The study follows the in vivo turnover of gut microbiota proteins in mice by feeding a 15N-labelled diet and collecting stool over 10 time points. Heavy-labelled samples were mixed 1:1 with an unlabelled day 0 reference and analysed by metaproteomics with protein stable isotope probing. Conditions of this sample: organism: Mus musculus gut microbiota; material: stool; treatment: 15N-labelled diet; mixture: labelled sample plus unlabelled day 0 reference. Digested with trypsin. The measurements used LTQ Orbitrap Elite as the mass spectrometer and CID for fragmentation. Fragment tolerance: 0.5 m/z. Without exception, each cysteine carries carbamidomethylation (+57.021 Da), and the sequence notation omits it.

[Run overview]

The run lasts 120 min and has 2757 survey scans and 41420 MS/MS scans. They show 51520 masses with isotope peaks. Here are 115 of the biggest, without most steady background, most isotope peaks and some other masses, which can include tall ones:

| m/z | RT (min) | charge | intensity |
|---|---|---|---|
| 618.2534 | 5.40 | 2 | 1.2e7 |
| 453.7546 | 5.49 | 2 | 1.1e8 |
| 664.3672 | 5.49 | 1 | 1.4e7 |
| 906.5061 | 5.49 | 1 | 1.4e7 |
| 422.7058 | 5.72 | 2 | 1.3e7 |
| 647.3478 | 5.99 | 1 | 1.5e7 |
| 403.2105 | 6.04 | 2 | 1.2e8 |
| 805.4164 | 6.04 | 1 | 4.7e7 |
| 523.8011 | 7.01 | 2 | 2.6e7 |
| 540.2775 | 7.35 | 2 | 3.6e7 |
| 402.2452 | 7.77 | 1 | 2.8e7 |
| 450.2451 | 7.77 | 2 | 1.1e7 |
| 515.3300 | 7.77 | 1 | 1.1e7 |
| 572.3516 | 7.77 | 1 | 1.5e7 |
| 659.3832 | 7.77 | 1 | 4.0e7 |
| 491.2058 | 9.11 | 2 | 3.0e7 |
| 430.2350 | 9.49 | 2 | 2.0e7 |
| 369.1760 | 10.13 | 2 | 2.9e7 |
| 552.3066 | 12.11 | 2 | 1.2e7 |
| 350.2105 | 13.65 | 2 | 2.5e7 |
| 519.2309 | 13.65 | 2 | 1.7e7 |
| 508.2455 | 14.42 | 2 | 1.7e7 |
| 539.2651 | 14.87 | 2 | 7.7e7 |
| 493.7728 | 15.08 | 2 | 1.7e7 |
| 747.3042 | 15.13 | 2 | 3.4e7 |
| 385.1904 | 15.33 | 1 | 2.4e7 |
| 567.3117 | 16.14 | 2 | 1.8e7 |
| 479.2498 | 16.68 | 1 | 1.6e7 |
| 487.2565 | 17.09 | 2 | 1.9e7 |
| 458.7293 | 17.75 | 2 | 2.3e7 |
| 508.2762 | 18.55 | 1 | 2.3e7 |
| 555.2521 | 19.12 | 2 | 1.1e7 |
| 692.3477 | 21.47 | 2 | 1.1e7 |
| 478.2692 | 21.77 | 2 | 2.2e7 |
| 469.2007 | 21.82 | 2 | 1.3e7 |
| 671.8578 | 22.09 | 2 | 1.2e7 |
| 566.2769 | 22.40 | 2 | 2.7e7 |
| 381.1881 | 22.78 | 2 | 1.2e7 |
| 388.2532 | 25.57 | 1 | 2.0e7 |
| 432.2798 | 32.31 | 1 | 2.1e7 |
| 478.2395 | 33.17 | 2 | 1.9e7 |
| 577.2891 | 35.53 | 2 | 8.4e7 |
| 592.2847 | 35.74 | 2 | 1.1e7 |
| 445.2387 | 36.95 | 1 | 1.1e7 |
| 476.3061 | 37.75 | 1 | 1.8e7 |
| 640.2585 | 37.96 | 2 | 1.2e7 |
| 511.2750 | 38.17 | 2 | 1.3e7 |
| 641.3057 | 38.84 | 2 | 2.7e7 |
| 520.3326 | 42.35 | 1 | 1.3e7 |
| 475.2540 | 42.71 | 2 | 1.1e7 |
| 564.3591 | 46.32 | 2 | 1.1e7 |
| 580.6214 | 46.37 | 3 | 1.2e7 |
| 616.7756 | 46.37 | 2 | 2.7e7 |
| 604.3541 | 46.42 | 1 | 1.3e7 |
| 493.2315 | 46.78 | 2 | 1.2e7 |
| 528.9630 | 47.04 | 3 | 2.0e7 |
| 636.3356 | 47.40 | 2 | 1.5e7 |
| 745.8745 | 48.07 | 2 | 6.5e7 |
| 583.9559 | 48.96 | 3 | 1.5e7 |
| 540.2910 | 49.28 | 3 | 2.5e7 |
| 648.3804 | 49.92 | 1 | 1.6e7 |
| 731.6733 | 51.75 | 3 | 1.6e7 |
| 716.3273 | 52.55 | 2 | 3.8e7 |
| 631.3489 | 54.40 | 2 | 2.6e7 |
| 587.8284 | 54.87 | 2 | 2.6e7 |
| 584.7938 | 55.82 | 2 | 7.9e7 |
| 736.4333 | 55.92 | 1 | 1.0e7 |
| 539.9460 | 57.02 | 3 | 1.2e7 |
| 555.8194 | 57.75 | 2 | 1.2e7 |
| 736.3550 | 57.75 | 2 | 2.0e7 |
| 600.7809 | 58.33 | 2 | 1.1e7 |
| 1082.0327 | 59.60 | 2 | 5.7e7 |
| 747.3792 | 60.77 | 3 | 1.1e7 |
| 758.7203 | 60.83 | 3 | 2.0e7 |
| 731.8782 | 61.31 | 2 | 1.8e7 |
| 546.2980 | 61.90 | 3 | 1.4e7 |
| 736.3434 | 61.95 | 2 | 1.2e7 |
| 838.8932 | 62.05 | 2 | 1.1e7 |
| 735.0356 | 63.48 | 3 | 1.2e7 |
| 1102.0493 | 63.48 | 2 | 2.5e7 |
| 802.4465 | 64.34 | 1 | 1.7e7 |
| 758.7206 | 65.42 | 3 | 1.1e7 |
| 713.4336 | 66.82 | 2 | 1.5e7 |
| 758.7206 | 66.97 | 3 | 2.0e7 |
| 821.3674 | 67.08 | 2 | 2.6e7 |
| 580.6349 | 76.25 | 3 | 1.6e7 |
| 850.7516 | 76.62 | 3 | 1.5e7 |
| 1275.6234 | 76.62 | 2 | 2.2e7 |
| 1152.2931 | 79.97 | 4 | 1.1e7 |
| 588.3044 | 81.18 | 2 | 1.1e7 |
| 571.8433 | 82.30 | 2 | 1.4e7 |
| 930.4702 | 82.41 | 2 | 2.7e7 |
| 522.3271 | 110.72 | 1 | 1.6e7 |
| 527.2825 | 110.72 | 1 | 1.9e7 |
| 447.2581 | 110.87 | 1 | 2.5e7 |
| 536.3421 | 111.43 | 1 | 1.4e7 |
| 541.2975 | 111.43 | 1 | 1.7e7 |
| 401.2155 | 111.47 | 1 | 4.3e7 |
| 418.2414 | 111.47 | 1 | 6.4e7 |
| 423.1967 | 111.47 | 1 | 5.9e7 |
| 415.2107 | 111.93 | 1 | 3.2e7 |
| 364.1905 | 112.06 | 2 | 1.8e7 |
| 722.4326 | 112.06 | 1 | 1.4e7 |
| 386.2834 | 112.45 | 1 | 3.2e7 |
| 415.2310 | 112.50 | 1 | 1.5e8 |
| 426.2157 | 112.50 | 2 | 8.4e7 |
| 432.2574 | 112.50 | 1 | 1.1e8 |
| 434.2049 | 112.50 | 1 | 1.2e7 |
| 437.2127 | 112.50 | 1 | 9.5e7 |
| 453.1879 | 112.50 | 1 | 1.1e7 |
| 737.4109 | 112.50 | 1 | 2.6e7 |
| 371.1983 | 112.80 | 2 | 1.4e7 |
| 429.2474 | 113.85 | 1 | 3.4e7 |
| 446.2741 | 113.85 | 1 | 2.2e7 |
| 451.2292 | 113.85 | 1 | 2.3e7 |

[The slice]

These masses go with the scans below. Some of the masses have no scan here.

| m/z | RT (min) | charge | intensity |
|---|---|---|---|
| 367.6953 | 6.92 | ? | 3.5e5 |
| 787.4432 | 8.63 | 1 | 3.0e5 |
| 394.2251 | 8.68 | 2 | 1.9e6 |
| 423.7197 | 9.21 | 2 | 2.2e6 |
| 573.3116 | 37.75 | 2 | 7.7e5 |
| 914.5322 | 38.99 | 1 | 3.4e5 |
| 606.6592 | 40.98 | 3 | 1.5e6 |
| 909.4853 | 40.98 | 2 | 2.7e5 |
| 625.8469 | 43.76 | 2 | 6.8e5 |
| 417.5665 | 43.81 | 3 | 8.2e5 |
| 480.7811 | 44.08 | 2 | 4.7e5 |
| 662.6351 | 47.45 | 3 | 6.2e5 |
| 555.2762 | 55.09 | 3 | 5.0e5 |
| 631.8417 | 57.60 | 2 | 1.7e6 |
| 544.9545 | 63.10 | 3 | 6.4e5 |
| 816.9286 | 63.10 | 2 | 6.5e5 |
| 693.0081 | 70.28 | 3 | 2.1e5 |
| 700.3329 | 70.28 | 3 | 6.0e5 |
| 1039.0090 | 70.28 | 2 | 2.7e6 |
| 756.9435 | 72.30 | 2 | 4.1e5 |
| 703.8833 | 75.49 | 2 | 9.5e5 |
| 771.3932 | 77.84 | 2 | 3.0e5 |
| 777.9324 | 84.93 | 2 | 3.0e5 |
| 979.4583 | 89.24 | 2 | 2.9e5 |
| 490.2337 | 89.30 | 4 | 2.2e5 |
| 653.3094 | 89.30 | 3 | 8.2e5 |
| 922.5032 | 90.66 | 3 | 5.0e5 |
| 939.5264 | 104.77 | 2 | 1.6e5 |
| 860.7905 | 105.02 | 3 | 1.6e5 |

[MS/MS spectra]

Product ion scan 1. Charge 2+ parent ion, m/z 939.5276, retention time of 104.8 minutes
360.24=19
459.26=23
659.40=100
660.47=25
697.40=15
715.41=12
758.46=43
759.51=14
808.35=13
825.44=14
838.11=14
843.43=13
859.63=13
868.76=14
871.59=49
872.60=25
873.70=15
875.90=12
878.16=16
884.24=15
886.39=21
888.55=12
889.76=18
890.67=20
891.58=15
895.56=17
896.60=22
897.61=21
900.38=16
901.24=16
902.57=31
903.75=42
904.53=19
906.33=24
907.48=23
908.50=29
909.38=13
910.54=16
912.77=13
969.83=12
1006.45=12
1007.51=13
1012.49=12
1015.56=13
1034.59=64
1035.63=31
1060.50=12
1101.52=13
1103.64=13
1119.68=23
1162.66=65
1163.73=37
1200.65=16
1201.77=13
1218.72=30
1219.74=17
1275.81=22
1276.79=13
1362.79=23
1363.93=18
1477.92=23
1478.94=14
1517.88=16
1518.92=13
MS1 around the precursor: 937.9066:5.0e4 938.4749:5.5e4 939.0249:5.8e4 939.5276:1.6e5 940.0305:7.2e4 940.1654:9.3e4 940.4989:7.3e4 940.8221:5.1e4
Peptide: GQTLDSLQYLVSLVVNK via the M+1 peak
Certainty: very high, 99%
Peak identities: 360.24 y3 | 459.26 y4 | 659.40 y6 | 758.46 y7 | 871.59 y8 | 1034.59 y9 | 1162.66 y10 | 1275.81 y11 | 1362.79 y12 | 1477.92 y13 | 910.54 y16^2 | 715.41 b7 | 843.43 b8 | 1006.45 b9 | 1119.68 b10 | 1218.72 b11 | 1517.88 b14 | 697.40 b7-H2O | 825.44 b8-H2O | 1101.52 b10-H2O | 1200.65 b11-H2O | 660.47 y6+i | 759.51 y7+i | 872.60 y8+i | 1035.63 y9+i | 1163.73 y10+i | 1201.77 b11-H2O+i | 1219.74 b11+i | 1276.79 y11+i | 1363.93 y12+i | 1478.94 y13+i | 1518.92 b14+i

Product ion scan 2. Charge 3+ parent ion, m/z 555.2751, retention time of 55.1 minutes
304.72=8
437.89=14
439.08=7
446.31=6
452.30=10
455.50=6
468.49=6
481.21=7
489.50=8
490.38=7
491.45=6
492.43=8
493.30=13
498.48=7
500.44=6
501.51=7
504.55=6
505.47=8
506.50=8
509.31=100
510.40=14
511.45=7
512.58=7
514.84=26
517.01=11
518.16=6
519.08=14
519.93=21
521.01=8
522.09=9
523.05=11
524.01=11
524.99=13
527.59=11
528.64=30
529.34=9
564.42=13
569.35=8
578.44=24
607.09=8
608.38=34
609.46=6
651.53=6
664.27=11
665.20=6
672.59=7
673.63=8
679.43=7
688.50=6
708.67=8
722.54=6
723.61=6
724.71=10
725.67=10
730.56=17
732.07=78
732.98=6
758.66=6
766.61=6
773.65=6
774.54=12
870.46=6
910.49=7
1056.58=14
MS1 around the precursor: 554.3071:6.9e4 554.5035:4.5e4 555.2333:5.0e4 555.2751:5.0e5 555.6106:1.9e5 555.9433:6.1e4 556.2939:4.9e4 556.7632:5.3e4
Peptide: FTHELLEDAVGNYR
Certainty: very high, 99%
Peak identities: 452.30 y3 | 509.31 y4 | 608.38 y5 | 304.72 y5^2 | 679.43 y6 | 519.08 y9^2 | 708.67 y12^2 | 506.50 y13^3 | 870.46 b7 | 493.30 b8^2 | 1056.58 b9 | 528.64 b9^2 | 578.44 b10^2 | 607.09 b11^2 | 664.27 b12^2 | 519.93 b9-H2O^2 | 569.35 b10-H2O^2 | 510.40 y4+i | 609.46 y5+i

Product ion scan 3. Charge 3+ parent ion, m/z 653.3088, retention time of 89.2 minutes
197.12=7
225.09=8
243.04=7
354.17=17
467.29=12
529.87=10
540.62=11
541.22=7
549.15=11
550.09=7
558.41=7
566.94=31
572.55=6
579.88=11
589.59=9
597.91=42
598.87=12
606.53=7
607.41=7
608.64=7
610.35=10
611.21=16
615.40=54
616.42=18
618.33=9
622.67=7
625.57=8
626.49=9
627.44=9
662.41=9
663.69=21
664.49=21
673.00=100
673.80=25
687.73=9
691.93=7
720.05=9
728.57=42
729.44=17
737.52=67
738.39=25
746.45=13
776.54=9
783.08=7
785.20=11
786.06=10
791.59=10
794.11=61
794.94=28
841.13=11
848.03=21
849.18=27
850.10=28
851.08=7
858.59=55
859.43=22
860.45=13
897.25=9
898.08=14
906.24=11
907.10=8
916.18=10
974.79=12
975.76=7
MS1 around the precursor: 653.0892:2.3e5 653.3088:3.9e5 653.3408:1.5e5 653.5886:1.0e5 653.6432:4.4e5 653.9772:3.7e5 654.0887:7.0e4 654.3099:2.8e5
Peptide: EIELEDAFENMGAQLVK with a sodium ion in place of a proton (+21.982 Da); the site is not settled
Certainty: high, 90%
Peak identities: 558.41 y5 | 615.40 y6 | 746.45 y7 | 579.88 y10^2 | 673.00 y12^2 | 737.52 y13^2 | 794.11 y14^2 | 858.59 y15^2 | 243.04 b2 | 225.09 b2-H2O | 354.17 b3-H2O | 467.29 b4-H2O | 597.91 b10-H2O^2 | 691.93 b12-H2O^2 | 791.59 b14-H2O^2 | 848.03 b15-H2O^2 | 728.57 y7-H2O or y13-H2O^2 | 616.42 y6+i

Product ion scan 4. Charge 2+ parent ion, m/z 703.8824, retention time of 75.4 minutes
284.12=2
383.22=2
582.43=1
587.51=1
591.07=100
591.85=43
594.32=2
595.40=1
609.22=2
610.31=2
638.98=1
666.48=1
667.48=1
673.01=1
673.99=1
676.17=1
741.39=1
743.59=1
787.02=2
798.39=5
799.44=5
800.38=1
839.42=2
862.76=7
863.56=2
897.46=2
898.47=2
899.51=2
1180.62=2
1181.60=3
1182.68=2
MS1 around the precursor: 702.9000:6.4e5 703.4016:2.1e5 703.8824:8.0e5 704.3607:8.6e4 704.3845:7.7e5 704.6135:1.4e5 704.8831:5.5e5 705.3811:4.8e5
Peptide: LIPWVGFGYAQR
Certainty: high, 90%
Peak identities: 594.32 y5 | 798.39 y7 | 897.46 y8 | 1180.62 y10 | 591.07 y10^2

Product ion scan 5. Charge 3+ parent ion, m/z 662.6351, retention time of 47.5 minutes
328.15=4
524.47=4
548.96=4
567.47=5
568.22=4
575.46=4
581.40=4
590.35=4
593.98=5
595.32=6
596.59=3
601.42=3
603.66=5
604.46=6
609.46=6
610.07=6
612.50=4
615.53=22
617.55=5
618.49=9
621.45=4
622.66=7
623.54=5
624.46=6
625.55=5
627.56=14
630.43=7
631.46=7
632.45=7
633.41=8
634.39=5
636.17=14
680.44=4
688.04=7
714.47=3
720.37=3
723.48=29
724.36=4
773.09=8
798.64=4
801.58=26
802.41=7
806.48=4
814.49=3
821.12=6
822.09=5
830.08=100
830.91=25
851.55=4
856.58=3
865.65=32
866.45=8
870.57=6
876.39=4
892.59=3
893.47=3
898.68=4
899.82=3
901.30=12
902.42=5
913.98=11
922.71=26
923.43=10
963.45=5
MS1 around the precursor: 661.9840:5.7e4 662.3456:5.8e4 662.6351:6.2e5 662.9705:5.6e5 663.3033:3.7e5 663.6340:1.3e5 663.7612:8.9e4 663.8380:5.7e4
Peptide: not identified

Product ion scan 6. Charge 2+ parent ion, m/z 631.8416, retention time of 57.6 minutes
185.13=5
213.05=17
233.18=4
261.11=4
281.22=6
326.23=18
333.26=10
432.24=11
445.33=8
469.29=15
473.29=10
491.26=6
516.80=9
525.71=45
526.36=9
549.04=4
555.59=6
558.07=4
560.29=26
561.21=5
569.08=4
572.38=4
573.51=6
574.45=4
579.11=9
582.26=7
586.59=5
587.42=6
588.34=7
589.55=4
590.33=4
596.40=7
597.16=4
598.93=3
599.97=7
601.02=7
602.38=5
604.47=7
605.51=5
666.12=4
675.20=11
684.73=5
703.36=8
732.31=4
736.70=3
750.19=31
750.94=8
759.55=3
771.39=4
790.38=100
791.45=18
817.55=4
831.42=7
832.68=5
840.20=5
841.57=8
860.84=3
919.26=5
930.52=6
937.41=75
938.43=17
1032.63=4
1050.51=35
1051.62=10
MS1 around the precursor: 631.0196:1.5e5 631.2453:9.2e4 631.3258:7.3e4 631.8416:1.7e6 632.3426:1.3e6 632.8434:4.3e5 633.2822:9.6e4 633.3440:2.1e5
Peptide: VLLFN(deam)DGAVTGR
Certainty: very high, 99%
Peak identities: 333.26 y3 | 432.24 y4 | 560.29 y6 | 675.20 y7 | 790.38 y8 | 937.41 y9 | 469.29 y9^2 | 1050.51 y10 | 525.71 y10^2 | 582.26 y11^2 | 213.05 b2 | 326.23 b3 | 473.29 b4 | 588.34 b5 | 703.36 b6 | 831.42 b8 | 930.52 b9 | 516.80 y10-H2O^2 | 185.13 a2 | 445.33 a4 | 561.21 y6+i | 791.45 y8+i | 938.43 y9+i | 1051.62 y10+i

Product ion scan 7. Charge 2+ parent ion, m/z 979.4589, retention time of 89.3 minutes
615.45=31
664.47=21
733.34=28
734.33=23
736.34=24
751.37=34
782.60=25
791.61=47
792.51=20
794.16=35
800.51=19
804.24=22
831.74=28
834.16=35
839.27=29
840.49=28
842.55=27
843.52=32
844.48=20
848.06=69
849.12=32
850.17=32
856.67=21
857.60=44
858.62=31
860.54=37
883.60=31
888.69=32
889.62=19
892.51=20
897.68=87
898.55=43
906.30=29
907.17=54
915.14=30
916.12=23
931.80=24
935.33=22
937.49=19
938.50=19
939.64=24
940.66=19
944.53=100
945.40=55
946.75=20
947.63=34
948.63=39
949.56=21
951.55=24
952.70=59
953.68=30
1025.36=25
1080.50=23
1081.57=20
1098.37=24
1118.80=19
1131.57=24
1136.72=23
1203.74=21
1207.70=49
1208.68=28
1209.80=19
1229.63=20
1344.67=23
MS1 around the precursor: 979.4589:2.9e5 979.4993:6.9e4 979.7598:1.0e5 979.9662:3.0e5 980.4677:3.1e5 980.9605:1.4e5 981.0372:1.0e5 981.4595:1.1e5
Peptide: EIELEDAFENMGAQLVK and a sodium ion in place of a proton (+21.982 Da), position not fixed by the fragments
Certainty: high, 90%
Peak identities: 615.45 y6 | 860.54 y8 | 1136.72 y10 | 1207.70 y11 | 1344.67 y12 | 794.16 y14^2 | 915.14 y16^2 | 751.37 b6 | 1098.37 b9 | 733.34 b6-H2O | 951.55 b8-H2O | 1080.50 b9-H2O | 1081.57 b9-H2O+i | 1208.68 y11+i

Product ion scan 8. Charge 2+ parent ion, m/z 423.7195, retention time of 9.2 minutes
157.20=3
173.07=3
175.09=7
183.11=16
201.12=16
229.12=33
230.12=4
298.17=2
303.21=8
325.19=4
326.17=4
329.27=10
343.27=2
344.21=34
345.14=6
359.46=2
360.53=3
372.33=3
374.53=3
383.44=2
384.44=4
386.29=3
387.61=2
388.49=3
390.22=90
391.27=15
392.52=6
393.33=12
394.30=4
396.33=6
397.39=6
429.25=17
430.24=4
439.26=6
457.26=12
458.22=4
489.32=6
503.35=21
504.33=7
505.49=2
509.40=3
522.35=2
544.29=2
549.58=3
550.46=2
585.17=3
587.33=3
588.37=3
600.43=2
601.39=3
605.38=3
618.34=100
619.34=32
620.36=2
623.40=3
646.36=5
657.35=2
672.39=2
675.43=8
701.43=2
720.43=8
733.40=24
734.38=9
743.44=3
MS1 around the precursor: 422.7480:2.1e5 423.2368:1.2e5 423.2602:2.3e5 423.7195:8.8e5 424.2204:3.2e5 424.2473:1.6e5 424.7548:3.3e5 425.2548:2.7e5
Peptide: LDDISQR
Certainty: very high, 99%
Peak identities: 175.09 y1 | 303.21 y2 | 390.22 y3 | 503.35 y4 | 618.34 y5 | 733.40 y6 | 229.12 b2 | 344.21 b3 | 457.26 b4 | 544.29 b5 | 672.39 b6 | 600.43 y5-H2O | 439.26 b4-H2O | 201.12 a2 | 429.25 a4 | 391.27 y3+i | 458.22 b4+i | 504.33 y4+i | 619.34 y5+i | 734.38 y6+i

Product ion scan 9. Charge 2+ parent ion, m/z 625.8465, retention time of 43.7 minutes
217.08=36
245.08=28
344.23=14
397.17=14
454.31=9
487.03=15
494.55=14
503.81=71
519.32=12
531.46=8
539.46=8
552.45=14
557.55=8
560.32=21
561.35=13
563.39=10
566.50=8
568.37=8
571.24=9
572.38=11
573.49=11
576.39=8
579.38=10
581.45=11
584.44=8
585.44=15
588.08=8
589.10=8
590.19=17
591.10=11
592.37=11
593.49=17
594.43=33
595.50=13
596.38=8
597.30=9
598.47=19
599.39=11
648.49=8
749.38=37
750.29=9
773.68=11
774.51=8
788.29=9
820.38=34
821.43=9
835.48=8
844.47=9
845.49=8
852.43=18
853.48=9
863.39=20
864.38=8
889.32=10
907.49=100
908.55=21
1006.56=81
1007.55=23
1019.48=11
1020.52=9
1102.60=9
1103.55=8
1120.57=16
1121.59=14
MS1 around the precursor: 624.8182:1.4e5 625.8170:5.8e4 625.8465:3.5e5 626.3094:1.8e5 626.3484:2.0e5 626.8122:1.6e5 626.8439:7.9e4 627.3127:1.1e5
Peptide: MLVSATEMLKK
Certainty: very high, 99%
Peak identities: 519.32 y4 | 648.49 y5 | 749.38 y6 | 820.38 y7 | 907.49 y8 | 454.31 y8^2 | 1006.56 y9 | 503.81 y9^2 | 560.32 y10^2 | 245.08 b2 | 344.23 b3 | 863.39 b8 | 1102.60 y10-NH3 | 217.08 a2 | 750.29 y6+i | 821.43 y7+i | 864.38 b8+i | 908.55 y8+i | 1007.55 y9+i

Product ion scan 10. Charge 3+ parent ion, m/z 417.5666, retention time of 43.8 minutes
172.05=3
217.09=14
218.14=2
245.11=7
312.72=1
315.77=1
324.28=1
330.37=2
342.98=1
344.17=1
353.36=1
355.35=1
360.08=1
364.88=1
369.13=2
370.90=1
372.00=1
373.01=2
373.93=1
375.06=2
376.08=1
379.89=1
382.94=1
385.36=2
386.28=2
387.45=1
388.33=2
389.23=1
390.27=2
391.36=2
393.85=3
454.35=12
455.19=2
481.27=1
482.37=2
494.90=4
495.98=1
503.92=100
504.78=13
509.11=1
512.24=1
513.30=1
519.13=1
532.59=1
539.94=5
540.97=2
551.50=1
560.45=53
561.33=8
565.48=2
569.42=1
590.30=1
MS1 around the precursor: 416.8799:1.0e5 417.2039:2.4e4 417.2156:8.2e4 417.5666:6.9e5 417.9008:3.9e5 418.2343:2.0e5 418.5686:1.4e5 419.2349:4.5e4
Same neutral mass as scan 9, in a different charge state and at about the same time. Recurring here: scan 9's b2, y8^2, y9^2 and y10^2.
Peptide: MLVSATEMLKK
Certainty: very high, 98%
Peak identities: 454.35 y8^2 | 503.92 y9^2 | 560.45 y10^2 | 245.11 b2 | 494.90 y9-H2O^2 | 217.09 a2 or y5^3

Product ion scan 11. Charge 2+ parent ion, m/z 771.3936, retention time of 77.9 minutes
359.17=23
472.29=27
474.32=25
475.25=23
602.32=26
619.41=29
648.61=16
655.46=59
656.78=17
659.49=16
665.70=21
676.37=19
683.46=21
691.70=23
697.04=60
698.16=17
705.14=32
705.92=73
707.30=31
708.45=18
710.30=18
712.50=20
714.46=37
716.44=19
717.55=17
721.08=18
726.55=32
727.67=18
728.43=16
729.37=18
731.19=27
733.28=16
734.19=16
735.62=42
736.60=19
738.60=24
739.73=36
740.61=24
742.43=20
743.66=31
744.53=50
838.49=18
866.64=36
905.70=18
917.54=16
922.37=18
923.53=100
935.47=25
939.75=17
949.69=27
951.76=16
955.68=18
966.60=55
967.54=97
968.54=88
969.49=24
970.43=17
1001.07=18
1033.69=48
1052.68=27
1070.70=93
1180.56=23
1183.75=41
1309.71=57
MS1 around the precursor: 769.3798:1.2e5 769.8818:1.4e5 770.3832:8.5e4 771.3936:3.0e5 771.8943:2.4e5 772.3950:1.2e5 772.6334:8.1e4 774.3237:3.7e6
Peptide: NPFLFGSNRFETL
Certainty: very high, 99%
Peak identities: 866.64 y7 | 923.53 y8 | 1070.70 y9 | 1183.75 y10 | 714.46 y12^2 | 359.17 b3 | 472.29 b4 | 619.41 b5 | 676.37 b6 | 1033.69 b9 | 1180.56 b10 | 1309.71 b11 | 655.46 b11^2 | 602.32 b5-NH3 | 659.49 b6-NH3

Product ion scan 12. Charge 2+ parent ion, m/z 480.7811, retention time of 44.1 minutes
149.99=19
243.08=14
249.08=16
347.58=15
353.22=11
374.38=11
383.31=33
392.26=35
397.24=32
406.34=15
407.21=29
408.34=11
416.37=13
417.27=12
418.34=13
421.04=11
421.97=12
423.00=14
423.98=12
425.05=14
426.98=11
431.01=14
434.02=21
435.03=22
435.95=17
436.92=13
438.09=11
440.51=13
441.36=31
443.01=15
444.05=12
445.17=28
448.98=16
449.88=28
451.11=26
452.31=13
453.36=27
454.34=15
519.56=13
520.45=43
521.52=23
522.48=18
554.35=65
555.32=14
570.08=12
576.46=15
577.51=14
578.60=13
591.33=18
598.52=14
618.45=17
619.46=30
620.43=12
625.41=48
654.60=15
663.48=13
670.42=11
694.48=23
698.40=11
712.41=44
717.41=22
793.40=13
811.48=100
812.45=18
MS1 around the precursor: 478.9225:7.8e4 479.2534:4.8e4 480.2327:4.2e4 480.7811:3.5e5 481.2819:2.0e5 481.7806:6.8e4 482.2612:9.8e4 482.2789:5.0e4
Peptide: LKGAALASVM
Certainty: very high, 99%
Peak identities: 149.99 y1 | 249.08 y2 | 407.21 y4 | 520.45 y5 | 591.33 y6 | 441.36 b5 | 554.35 b6 | 625.41 b7 | 712.41 b8 | 811.48 b9 | 353.22 b4-NH3 | 408.34 y4+i | 555.32 b6+i | 812.45 b9+i

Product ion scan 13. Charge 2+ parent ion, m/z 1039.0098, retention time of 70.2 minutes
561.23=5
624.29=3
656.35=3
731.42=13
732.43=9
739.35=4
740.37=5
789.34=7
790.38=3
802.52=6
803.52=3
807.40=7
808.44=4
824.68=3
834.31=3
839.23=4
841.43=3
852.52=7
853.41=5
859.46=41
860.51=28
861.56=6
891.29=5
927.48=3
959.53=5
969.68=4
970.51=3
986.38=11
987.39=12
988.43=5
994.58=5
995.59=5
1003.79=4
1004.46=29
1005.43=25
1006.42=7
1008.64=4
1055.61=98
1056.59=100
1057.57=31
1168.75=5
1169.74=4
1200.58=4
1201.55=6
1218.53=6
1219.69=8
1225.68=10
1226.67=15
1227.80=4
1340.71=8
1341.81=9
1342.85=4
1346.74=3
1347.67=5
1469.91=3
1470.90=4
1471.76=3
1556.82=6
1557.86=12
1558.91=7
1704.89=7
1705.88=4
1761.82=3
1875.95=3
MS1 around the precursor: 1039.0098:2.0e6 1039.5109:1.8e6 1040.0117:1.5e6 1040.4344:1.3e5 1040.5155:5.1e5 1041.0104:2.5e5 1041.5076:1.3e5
Peptide: SQSAFSEDGLPVGAGLEDLGK
Certainty: very high, 99%
Peak identities: 561.23 y5 | 731.42 y7 | 802.52 y8 | 859.46 y9 | 1055.61 y11 | 1168.75 y12 | 1225.68 y13 | 1340.71 y14 | 1469.91 y15 | 1556.82 y16 | 995.59 y20^2 | 1218.53 b12 | 1346.74 b14 | 656.35 y6-H2O | 841.43 y9-H2O | 986.38 y20-H2O^2 | 834.31 b8-H2O | 891.29 b9-H2O | 1004.46 b10-H2O | 1200.58 b12-H2O | 1201.55 b12-NH3 | 803.52 y8+i | 860.51 y9+i | 1169.74 y12+i

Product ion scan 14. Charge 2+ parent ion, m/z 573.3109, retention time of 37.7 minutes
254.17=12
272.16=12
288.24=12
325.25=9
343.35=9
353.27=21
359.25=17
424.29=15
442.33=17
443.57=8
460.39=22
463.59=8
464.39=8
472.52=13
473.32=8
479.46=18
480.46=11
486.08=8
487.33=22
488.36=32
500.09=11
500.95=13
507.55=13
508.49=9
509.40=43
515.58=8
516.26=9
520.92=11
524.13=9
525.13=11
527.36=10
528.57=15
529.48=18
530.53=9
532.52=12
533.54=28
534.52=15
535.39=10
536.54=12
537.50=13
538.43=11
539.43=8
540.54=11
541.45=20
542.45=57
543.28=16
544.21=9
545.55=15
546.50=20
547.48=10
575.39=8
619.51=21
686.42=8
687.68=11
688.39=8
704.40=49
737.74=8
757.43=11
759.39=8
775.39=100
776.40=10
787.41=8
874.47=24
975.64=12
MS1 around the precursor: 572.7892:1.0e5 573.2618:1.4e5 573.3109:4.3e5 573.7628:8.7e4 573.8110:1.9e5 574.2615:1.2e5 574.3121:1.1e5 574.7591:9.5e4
Peptide: GITVAEDTALR
Certainty: very high, 99%
Peak identities: 288.24 y2 | 359.25 y3 | 460.39 y4 | 575.39 y5 | 704.40 y6 | 775.39 y7 | 874.47 y8 | 975.64 y9 | 488.36 y9^2 | 272.16 b3 | 442.33 b5 | 686.42 b7 | 787.41 b8 | 757.43 y7-H2O | 254.17 b3-H2O | 353.27 b4-H2O | 424.29 b5-H2O | 759.39 a8 | 776.40 y7+i

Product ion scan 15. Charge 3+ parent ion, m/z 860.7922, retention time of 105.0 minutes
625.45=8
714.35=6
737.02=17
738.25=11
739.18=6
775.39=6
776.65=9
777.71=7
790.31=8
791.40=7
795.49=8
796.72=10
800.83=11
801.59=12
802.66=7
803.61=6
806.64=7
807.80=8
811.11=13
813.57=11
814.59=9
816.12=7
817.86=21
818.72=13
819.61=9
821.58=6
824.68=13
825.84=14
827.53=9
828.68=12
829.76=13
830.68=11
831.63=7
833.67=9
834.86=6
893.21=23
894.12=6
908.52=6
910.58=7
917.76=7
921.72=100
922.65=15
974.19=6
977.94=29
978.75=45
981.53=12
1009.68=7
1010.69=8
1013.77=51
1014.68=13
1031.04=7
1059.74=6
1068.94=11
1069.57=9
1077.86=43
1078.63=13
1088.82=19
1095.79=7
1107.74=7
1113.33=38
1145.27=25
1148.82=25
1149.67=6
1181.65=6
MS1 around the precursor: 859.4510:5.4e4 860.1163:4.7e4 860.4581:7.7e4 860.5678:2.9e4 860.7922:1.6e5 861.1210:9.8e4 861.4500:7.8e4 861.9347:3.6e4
Peptide: IGIAAQALGLGEGAVNEAVKYTQER plus a sodium ion in place of a proton (+21.982 Da), site not determined
Certainty: low, 40%
Peak identities: 921.72 y17^2 | 978.75 y18^2 | 1013.77 y19^2 | 1077.86 y20^2 | 1113.33 y21^2 | 625.45 b7 | 795.49 b9 | 908.52 b10 | 829.76 b18^2

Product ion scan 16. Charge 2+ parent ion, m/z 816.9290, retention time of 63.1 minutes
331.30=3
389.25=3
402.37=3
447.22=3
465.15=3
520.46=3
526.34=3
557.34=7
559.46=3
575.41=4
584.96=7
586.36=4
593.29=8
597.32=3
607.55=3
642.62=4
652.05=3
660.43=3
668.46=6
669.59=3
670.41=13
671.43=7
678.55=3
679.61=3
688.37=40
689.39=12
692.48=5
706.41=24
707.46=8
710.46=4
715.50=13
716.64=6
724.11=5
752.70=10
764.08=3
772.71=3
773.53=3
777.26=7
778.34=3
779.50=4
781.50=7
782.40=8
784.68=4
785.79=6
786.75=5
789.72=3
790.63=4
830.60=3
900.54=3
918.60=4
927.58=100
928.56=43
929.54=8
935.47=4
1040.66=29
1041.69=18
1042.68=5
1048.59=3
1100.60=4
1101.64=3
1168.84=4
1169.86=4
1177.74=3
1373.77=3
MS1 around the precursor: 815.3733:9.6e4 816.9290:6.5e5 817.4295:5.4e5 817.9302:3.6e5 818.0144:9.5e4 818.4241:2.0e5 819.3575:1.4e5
Peptide: EGYDKLPDEALAALK
Certainty: very high, 99%
Peak identities: 331.30 y3 | 402.37 y4 | 586.36 y6 | 715.50 y7 | 830.60 y8 | 927.58 y9 | 1040.66 y10 | 1168.84 y11 | 584.96 y11^2 | 752.70 y14^2 | 465.15 b4 | 593.29 b5 | 706.41 b6 | 918.60 b8 | 1373.77 b13 | 447.22 b4-H2O | 575.41 b5-H2O | 688.37 b6-H2O | 900.54 b8-H2O | 1100.60 b10-H2O | 707.46 b6+i | 716.64 y7+i | 928.56 y9+i | 1041.69 y10+i

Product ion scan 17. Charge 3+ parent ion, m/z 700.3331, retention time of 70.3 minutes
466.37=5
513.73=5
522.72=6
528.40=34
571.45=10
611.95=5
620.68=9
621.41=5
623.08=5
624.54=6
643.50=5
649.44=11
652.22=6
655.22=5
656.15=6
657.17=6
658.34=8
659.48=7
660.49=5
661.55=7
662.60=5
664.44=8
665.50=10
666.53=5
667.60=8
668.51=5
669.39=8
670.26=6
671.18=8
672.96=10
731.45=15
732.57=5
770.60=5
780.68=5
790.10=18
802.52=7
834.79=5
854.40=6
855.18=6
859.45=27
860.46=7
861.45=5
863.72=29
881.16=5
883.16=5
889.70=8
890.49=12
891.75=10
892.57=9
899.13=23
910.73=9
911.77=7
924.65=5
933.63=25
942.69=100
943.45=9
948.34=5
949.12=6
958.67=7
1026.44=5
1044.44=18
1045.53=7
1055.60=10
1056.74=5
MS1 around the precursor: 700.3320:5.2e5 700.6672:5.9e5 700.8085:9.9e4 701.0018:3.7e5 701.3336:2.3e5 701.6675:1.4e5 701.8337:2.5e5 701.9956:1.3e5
Relative to scan 13, the neutral mass is about 21.97 Da heavier. Recurring here: that scan's y7, y8, y9 and y11.
Peptide: SQSAFSEDGLPVGAGLEDLGK and a sodium ion in place of a proton (+21.982 Da), position not fixed by the fragments
Certainty: high, 90%
Peak identities: 731.45 y7 | 802.52 y8 | 859.45 y9 | 958.67 y10 | 1055.60 y11 | 528.40 y11^2 | 790.10 y16^2 | 863.72 y17^2 | 899.13 y18^2 | 942.69 y19^2 | 1044.44 b10 | 571.45 b11^2 | 620.68 b12^2 | 649.44 b13^2 | 891.75 b18^2 | 933.63 y19-H2O^2 | 732.57 y7+i | 860.46 y9+i | 1045.53 b10+i | 1056.74 y11+i

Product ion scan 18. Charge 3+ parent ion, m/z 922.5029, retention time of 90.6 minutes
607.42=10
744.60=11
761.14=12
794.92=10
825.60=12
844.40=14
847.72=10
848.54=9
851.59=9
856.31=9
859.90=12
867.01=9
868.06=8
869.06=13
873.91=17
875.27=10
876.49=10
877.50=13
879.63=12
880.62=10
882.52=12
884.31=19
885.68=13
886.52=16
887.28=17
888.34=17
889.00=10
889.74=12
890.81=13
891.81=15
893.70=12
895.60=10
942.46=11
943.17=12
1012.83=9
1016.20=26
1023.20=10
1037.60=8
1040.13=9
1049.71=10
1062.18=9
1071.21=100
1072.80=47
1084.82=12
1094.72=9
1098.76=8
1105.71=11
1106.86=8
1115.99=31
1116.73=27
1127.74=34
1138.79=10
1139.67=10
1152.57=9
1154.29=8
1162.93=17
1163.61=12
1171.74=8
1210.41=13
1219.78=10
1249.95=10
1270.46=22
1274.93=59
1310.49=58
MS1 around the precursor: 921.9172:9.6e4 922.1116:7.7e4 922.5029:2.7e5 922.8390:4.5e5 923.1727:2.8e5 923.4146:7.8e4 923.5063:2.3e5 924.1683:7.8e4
Peptide: LITLAIPVNKPGRFESFFLSSTEAQ
Certainty: very high, 99%
Peak identities: 882.52 y8 | 1071.21 y19^2 | 1127.74 y20^2 | 1219.78 y22^2 | 1270.46 y23^2 | 761.14 b14^2 | 825.60 b15^2 | 869.06 b16^2 | 942.46 b17^2 | 1016.20 b18^2 | 1072.80 b19^2 | 1115.99 b20^2 | 1210.41 b22^2 | 1274.93 b23^2 | 1310.49 b24^2 | 607.42 b6-H2O

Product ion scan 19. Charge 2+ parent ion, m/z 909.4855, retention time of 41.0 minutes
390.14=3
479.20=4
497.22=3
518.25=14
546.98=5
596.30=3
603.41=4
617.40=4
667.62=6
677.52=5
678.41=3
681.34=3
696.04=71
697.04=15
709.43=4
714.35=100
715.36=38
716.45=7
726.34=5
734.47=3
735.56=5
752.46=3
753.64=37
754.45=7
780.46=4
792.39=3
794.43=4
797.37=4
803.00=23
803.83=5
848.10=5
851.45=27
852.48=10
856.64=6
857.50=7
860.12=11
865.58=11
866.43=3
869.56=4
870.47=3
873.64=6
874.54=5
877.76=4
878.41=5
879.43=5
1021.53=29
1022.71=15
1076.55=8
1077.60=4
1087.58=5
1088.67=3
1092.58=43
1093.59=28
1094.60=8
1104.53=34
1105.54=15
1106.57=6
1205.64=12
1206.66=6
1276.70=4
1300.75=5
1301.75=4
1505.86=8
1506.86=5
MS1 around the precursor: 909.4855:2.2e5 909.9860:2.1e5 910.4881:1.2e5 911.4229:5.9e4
Peptide: VNVN(deam)GGAIALGHPVGASGAR
Certainty: very high, 98%
Peak identities: 390.14 y4 | 518.25 y6 | 617.40 y7 | 714.35 y8 | 851.45 y9 | 1021.53 y11 | 1092.58 y12 | 546.98 y12^2 | 1205.64 y13 | 603.41 y13^2 | 1276.70 y14 | 696.04 y16^2 | 1505.86 y17 | 753.64 y17^2 | 803.00 y18^2 | 860.12 y19^2 | 726.34 b8 | 797.37 b9 | 1104.53 b12 | 1300.75 b14 | 596.30 b7-NH3 | 709.43 b8-NH3 | 780.46 b9-NH3 | 1087.58 b12-NH3 | 1076.55 a12 | 715.36 y8+i | 852.48 y9+i | 1022.71 y11+i | 1088.67 b12-NH3+i | 1093.59 y12+i | 1105.54 b12+i | 1206.66 y13+i | 1301.75 b14+i | 1506.86 y17+i

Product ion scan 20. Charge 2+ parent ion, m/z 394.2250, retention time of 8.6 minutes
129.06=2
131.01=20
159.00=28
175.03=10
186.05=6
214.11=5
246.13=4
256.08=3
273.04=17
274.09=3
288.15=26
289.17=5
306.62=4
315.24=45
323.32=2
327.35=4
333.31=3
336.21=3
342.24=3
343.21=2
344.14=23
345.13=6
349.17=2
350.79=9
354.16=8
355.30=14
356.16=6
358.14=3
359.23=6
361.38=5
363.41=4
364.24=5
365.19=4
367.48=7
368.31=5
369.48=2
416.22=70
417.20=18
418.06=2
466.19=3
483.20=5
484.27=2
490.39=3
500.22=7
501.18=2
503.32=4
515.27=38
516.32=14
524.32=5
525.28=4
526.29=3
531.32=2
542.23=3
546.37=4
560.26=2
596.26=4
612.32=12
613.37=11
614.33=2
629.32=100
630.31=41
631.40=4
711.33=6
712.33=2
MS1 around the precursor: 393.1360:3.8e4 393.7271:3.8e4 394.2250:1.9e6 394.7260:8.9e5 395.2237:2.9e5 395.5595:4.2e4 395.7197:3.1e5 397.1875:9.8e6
Peptide: SANVQLR
Certainty: very high, 99%
Peak identities: 175.03 y1 | 288.15 y2 | 416.22 y3 | 515.27 y4 | 629.32 y5 | 315.24 y5^2 | 350.79 y6^2 | 159.00 b2 | 273.04 b3 | 500.22 b5 | 612.32 y5-NH3 | 256.08 b3-NH3 | 354.16 b4-H2O | 483.20 b5-NH3 | 596.26 b6-NH3 | 131.01 a2 | 344.14 a4 | 417.20 y3+i | 501.18 b5+i | 516.32 y4+i | 630.31 y5+i

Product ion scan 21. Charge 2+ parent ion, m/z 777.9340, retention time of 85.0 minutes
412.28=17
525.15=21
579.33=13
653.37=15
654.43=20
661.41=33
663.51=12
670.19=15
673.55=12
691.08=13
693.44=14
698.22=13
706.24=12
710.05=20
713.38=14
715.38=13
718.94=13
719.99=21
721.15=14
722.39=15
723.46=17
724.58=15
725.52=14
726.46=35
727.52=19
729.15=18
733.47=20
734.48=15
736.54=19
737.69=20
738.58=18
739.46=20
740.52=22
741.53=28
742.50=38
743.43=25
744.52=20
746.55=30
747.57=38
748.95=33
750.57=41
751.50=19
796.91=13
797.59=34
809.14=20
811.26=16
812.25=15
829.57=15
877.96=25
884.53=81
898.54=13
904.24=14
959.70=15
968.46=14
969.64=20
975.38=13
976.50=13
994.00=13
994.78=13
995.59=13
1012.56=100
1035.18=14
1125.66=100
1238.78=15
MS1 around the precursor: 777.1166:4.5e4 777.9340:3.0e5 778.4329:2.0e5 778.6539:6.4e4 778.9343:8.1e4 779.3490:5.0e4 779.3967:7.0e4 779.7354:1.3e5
Peptide: TNTILQSAFFTLAK
Certainty: very high, 99%
Peak identities: 579.33 y5 | 726.46 y6 | 797.59 y7 | 884.53 y8 | 1012.56 y9 | 1125.66 y10 | 1238.78 y11 | 829.57 b8 | 976.50 b9 | 995.59 y9-NH3 | 412.28 b4-H2O | 653.37 b6-H2O | 654.43 b6-NH3 | 740.52 b7-H2O | 727.52 y6+i

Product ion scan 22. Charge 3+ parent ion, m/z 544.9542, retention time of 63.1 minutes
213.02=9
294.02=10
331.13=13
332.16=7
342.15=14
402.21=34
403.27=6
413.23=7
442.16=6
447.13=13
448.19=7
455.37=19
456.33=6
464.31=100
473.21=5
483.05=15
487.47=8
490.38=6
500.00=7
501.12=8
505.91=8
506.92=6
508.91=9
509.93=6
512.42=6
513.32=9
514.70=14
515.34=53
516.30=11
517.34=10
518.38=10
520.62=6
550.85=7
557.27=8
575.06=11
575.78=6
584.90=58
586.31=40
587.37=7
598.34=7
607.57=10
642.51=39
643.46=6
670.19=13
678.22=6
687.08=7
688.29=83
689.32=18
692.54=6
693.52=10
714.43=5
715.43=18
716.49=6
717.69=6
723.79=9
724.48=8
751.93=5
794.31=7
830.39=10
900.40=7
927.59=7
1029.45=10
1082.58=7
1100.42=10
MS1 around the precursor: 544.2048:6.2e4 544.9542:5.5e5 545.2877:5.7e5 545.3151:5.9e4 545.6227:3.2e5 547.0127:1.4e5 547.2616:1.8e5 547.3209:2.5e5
The same neutral mass as scan 16, at another charge and at about the same time. The peaks in common include that scan's y3, y4, y6, y7, y8, y9 and y11^2.
Peptide: EGYDKLPDEALAALK
Certainty: very high, 99%
Peak identities: 331.13 y3 | 402.21 y4 | 515.34 y5 | 586.31 y6 | 715.43 y7 | 830.39 y8 | 927.59 y9 | 464.31 y9^2 | 584.90 y11^2 | 642.51 y12^2 | 723.79 y13^2 | 483.05 y13^3 | 455.37 y9-H2O^2 | 575.78 y11-H2O^2 | 447.13 b4-H2O | 688.29 b6-H2O | 900.40 b8-H2O | 1029.45 b9-H2O | 1100.42 b10-H2O | 403.27 y4+i | 516.30 y5+i | 587.37 y6+i | 689.32 b6-H2O+i | 716.49 y7+i

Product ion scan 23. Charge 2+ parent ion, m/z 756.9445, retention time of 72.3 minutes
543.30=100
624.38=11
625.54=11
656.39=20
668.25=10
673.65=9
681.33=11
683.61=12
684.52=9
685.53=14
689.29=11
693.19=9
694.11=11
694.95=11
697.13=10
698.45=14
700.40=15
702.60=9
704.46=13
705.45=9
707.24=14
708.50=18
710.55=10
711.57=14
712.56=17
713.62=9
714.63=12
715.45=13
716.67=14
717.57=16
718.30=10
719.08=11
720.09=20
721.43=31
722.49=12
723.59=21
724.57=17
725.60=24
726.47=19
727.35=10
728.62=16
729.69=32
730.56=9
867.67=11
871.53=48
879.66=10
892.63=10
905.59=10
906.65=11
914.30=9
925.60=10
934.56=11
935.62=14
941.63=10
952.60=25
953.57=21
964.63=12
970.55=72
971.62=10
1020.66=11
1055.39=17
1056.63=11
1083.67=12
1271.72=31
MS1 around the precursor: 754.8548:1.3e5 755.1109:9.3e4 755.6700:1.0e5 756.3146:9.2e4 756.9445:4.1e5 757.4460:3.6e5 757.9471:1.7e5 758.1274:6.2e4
Peptide: IQSTLVNTIPLWK
Certainty: very high, 99%
Peak identities: 656.39 y5 | 871.53 y7 | 970.55 y8 | 1083.67 y9 | 1271.72 y11 | 700.40 y12^2 | 624.38 b6-H2O | 543.30 y4 or b5 | 971.62 y8+i

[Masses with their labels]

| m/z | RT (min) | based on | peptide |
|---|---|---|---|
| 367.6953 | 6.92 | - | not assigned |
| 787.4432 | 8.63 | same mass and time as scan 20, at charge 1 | SANVQLR |
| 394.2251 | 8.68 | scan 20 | SANVQLR |
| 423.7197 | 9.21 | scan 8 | LDDISQR |
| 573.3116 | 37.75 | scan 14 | GITVAEDTALR |
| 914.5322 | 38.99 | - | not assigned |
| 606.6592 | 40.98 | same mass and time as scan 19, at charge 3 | VNVN(deam)GGAIALGHPVGASGAR |
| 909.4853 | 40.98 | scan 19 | VNVN(deam)GGAIALGHPVGASGAR |
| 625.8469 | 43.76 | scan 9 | MLVSATEMLKK |
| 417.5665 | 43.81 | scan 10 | MLVSATEMLKK |
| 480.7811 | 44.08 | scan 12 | LKGAALASVM |
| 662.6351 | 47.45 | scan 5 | not assigned |
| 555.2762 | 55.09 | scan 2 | FTHELLEDAVGNYR |
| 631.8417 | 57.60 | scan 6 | VLLFN(deam)DGAVTGR |
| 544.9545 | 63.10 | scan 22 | EGYDKLPDEALAALK |
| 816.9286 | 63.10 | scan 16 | EGYDKLPDEALAALK |
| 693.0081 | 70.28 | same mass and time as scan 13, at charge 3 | SQSAFSEDGLPVGAGLEDLGK |
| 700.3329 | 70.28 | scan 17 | SQSAFSEDGLPVGAGLEDLGK + a sodium ion in place of a proton (+21.982 Da) (site open) |
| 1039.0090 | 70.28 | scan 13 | SQSAFSEDGLPVGAGLEDLGK |
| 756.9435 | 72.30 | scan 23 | IQSTLVNTIPLWK |
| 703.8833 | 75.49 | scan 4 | LIPWVGFGYAQR |
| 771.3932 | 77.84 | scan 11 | NPFLFGSNRFETL |
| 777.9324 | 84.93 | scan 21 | TNTILQSAFFTLAK |
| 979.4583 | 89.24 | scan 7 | EIELEDAFENMGAQLVK with a sodium ion in place of a proton (+21.982 Da); the site is not settled |
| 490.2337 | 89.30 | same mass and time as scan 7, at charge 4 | EIELEDAFENMGAQLVK plus a sodium ion in place of a proton (+21.982 Da), site not determined |
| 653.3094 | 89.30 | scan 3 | EIELEDAFENMGAQLVK plus a sodium ion in place of a proton (+21.982 Da), site not determined |
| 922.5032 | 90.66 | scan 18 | LITLAIPVNKPGRFESFFLSSTEAQ |
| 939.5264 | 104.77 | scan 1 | GQTLDSLQYLVSLVVNK via the M+1 peak |
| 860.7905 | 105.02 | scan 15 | IGIAAQALGLGEGAVNEAVKYTQER + a sodium ion in place of a proton (+21.982 Da) (site open) (only a guess) |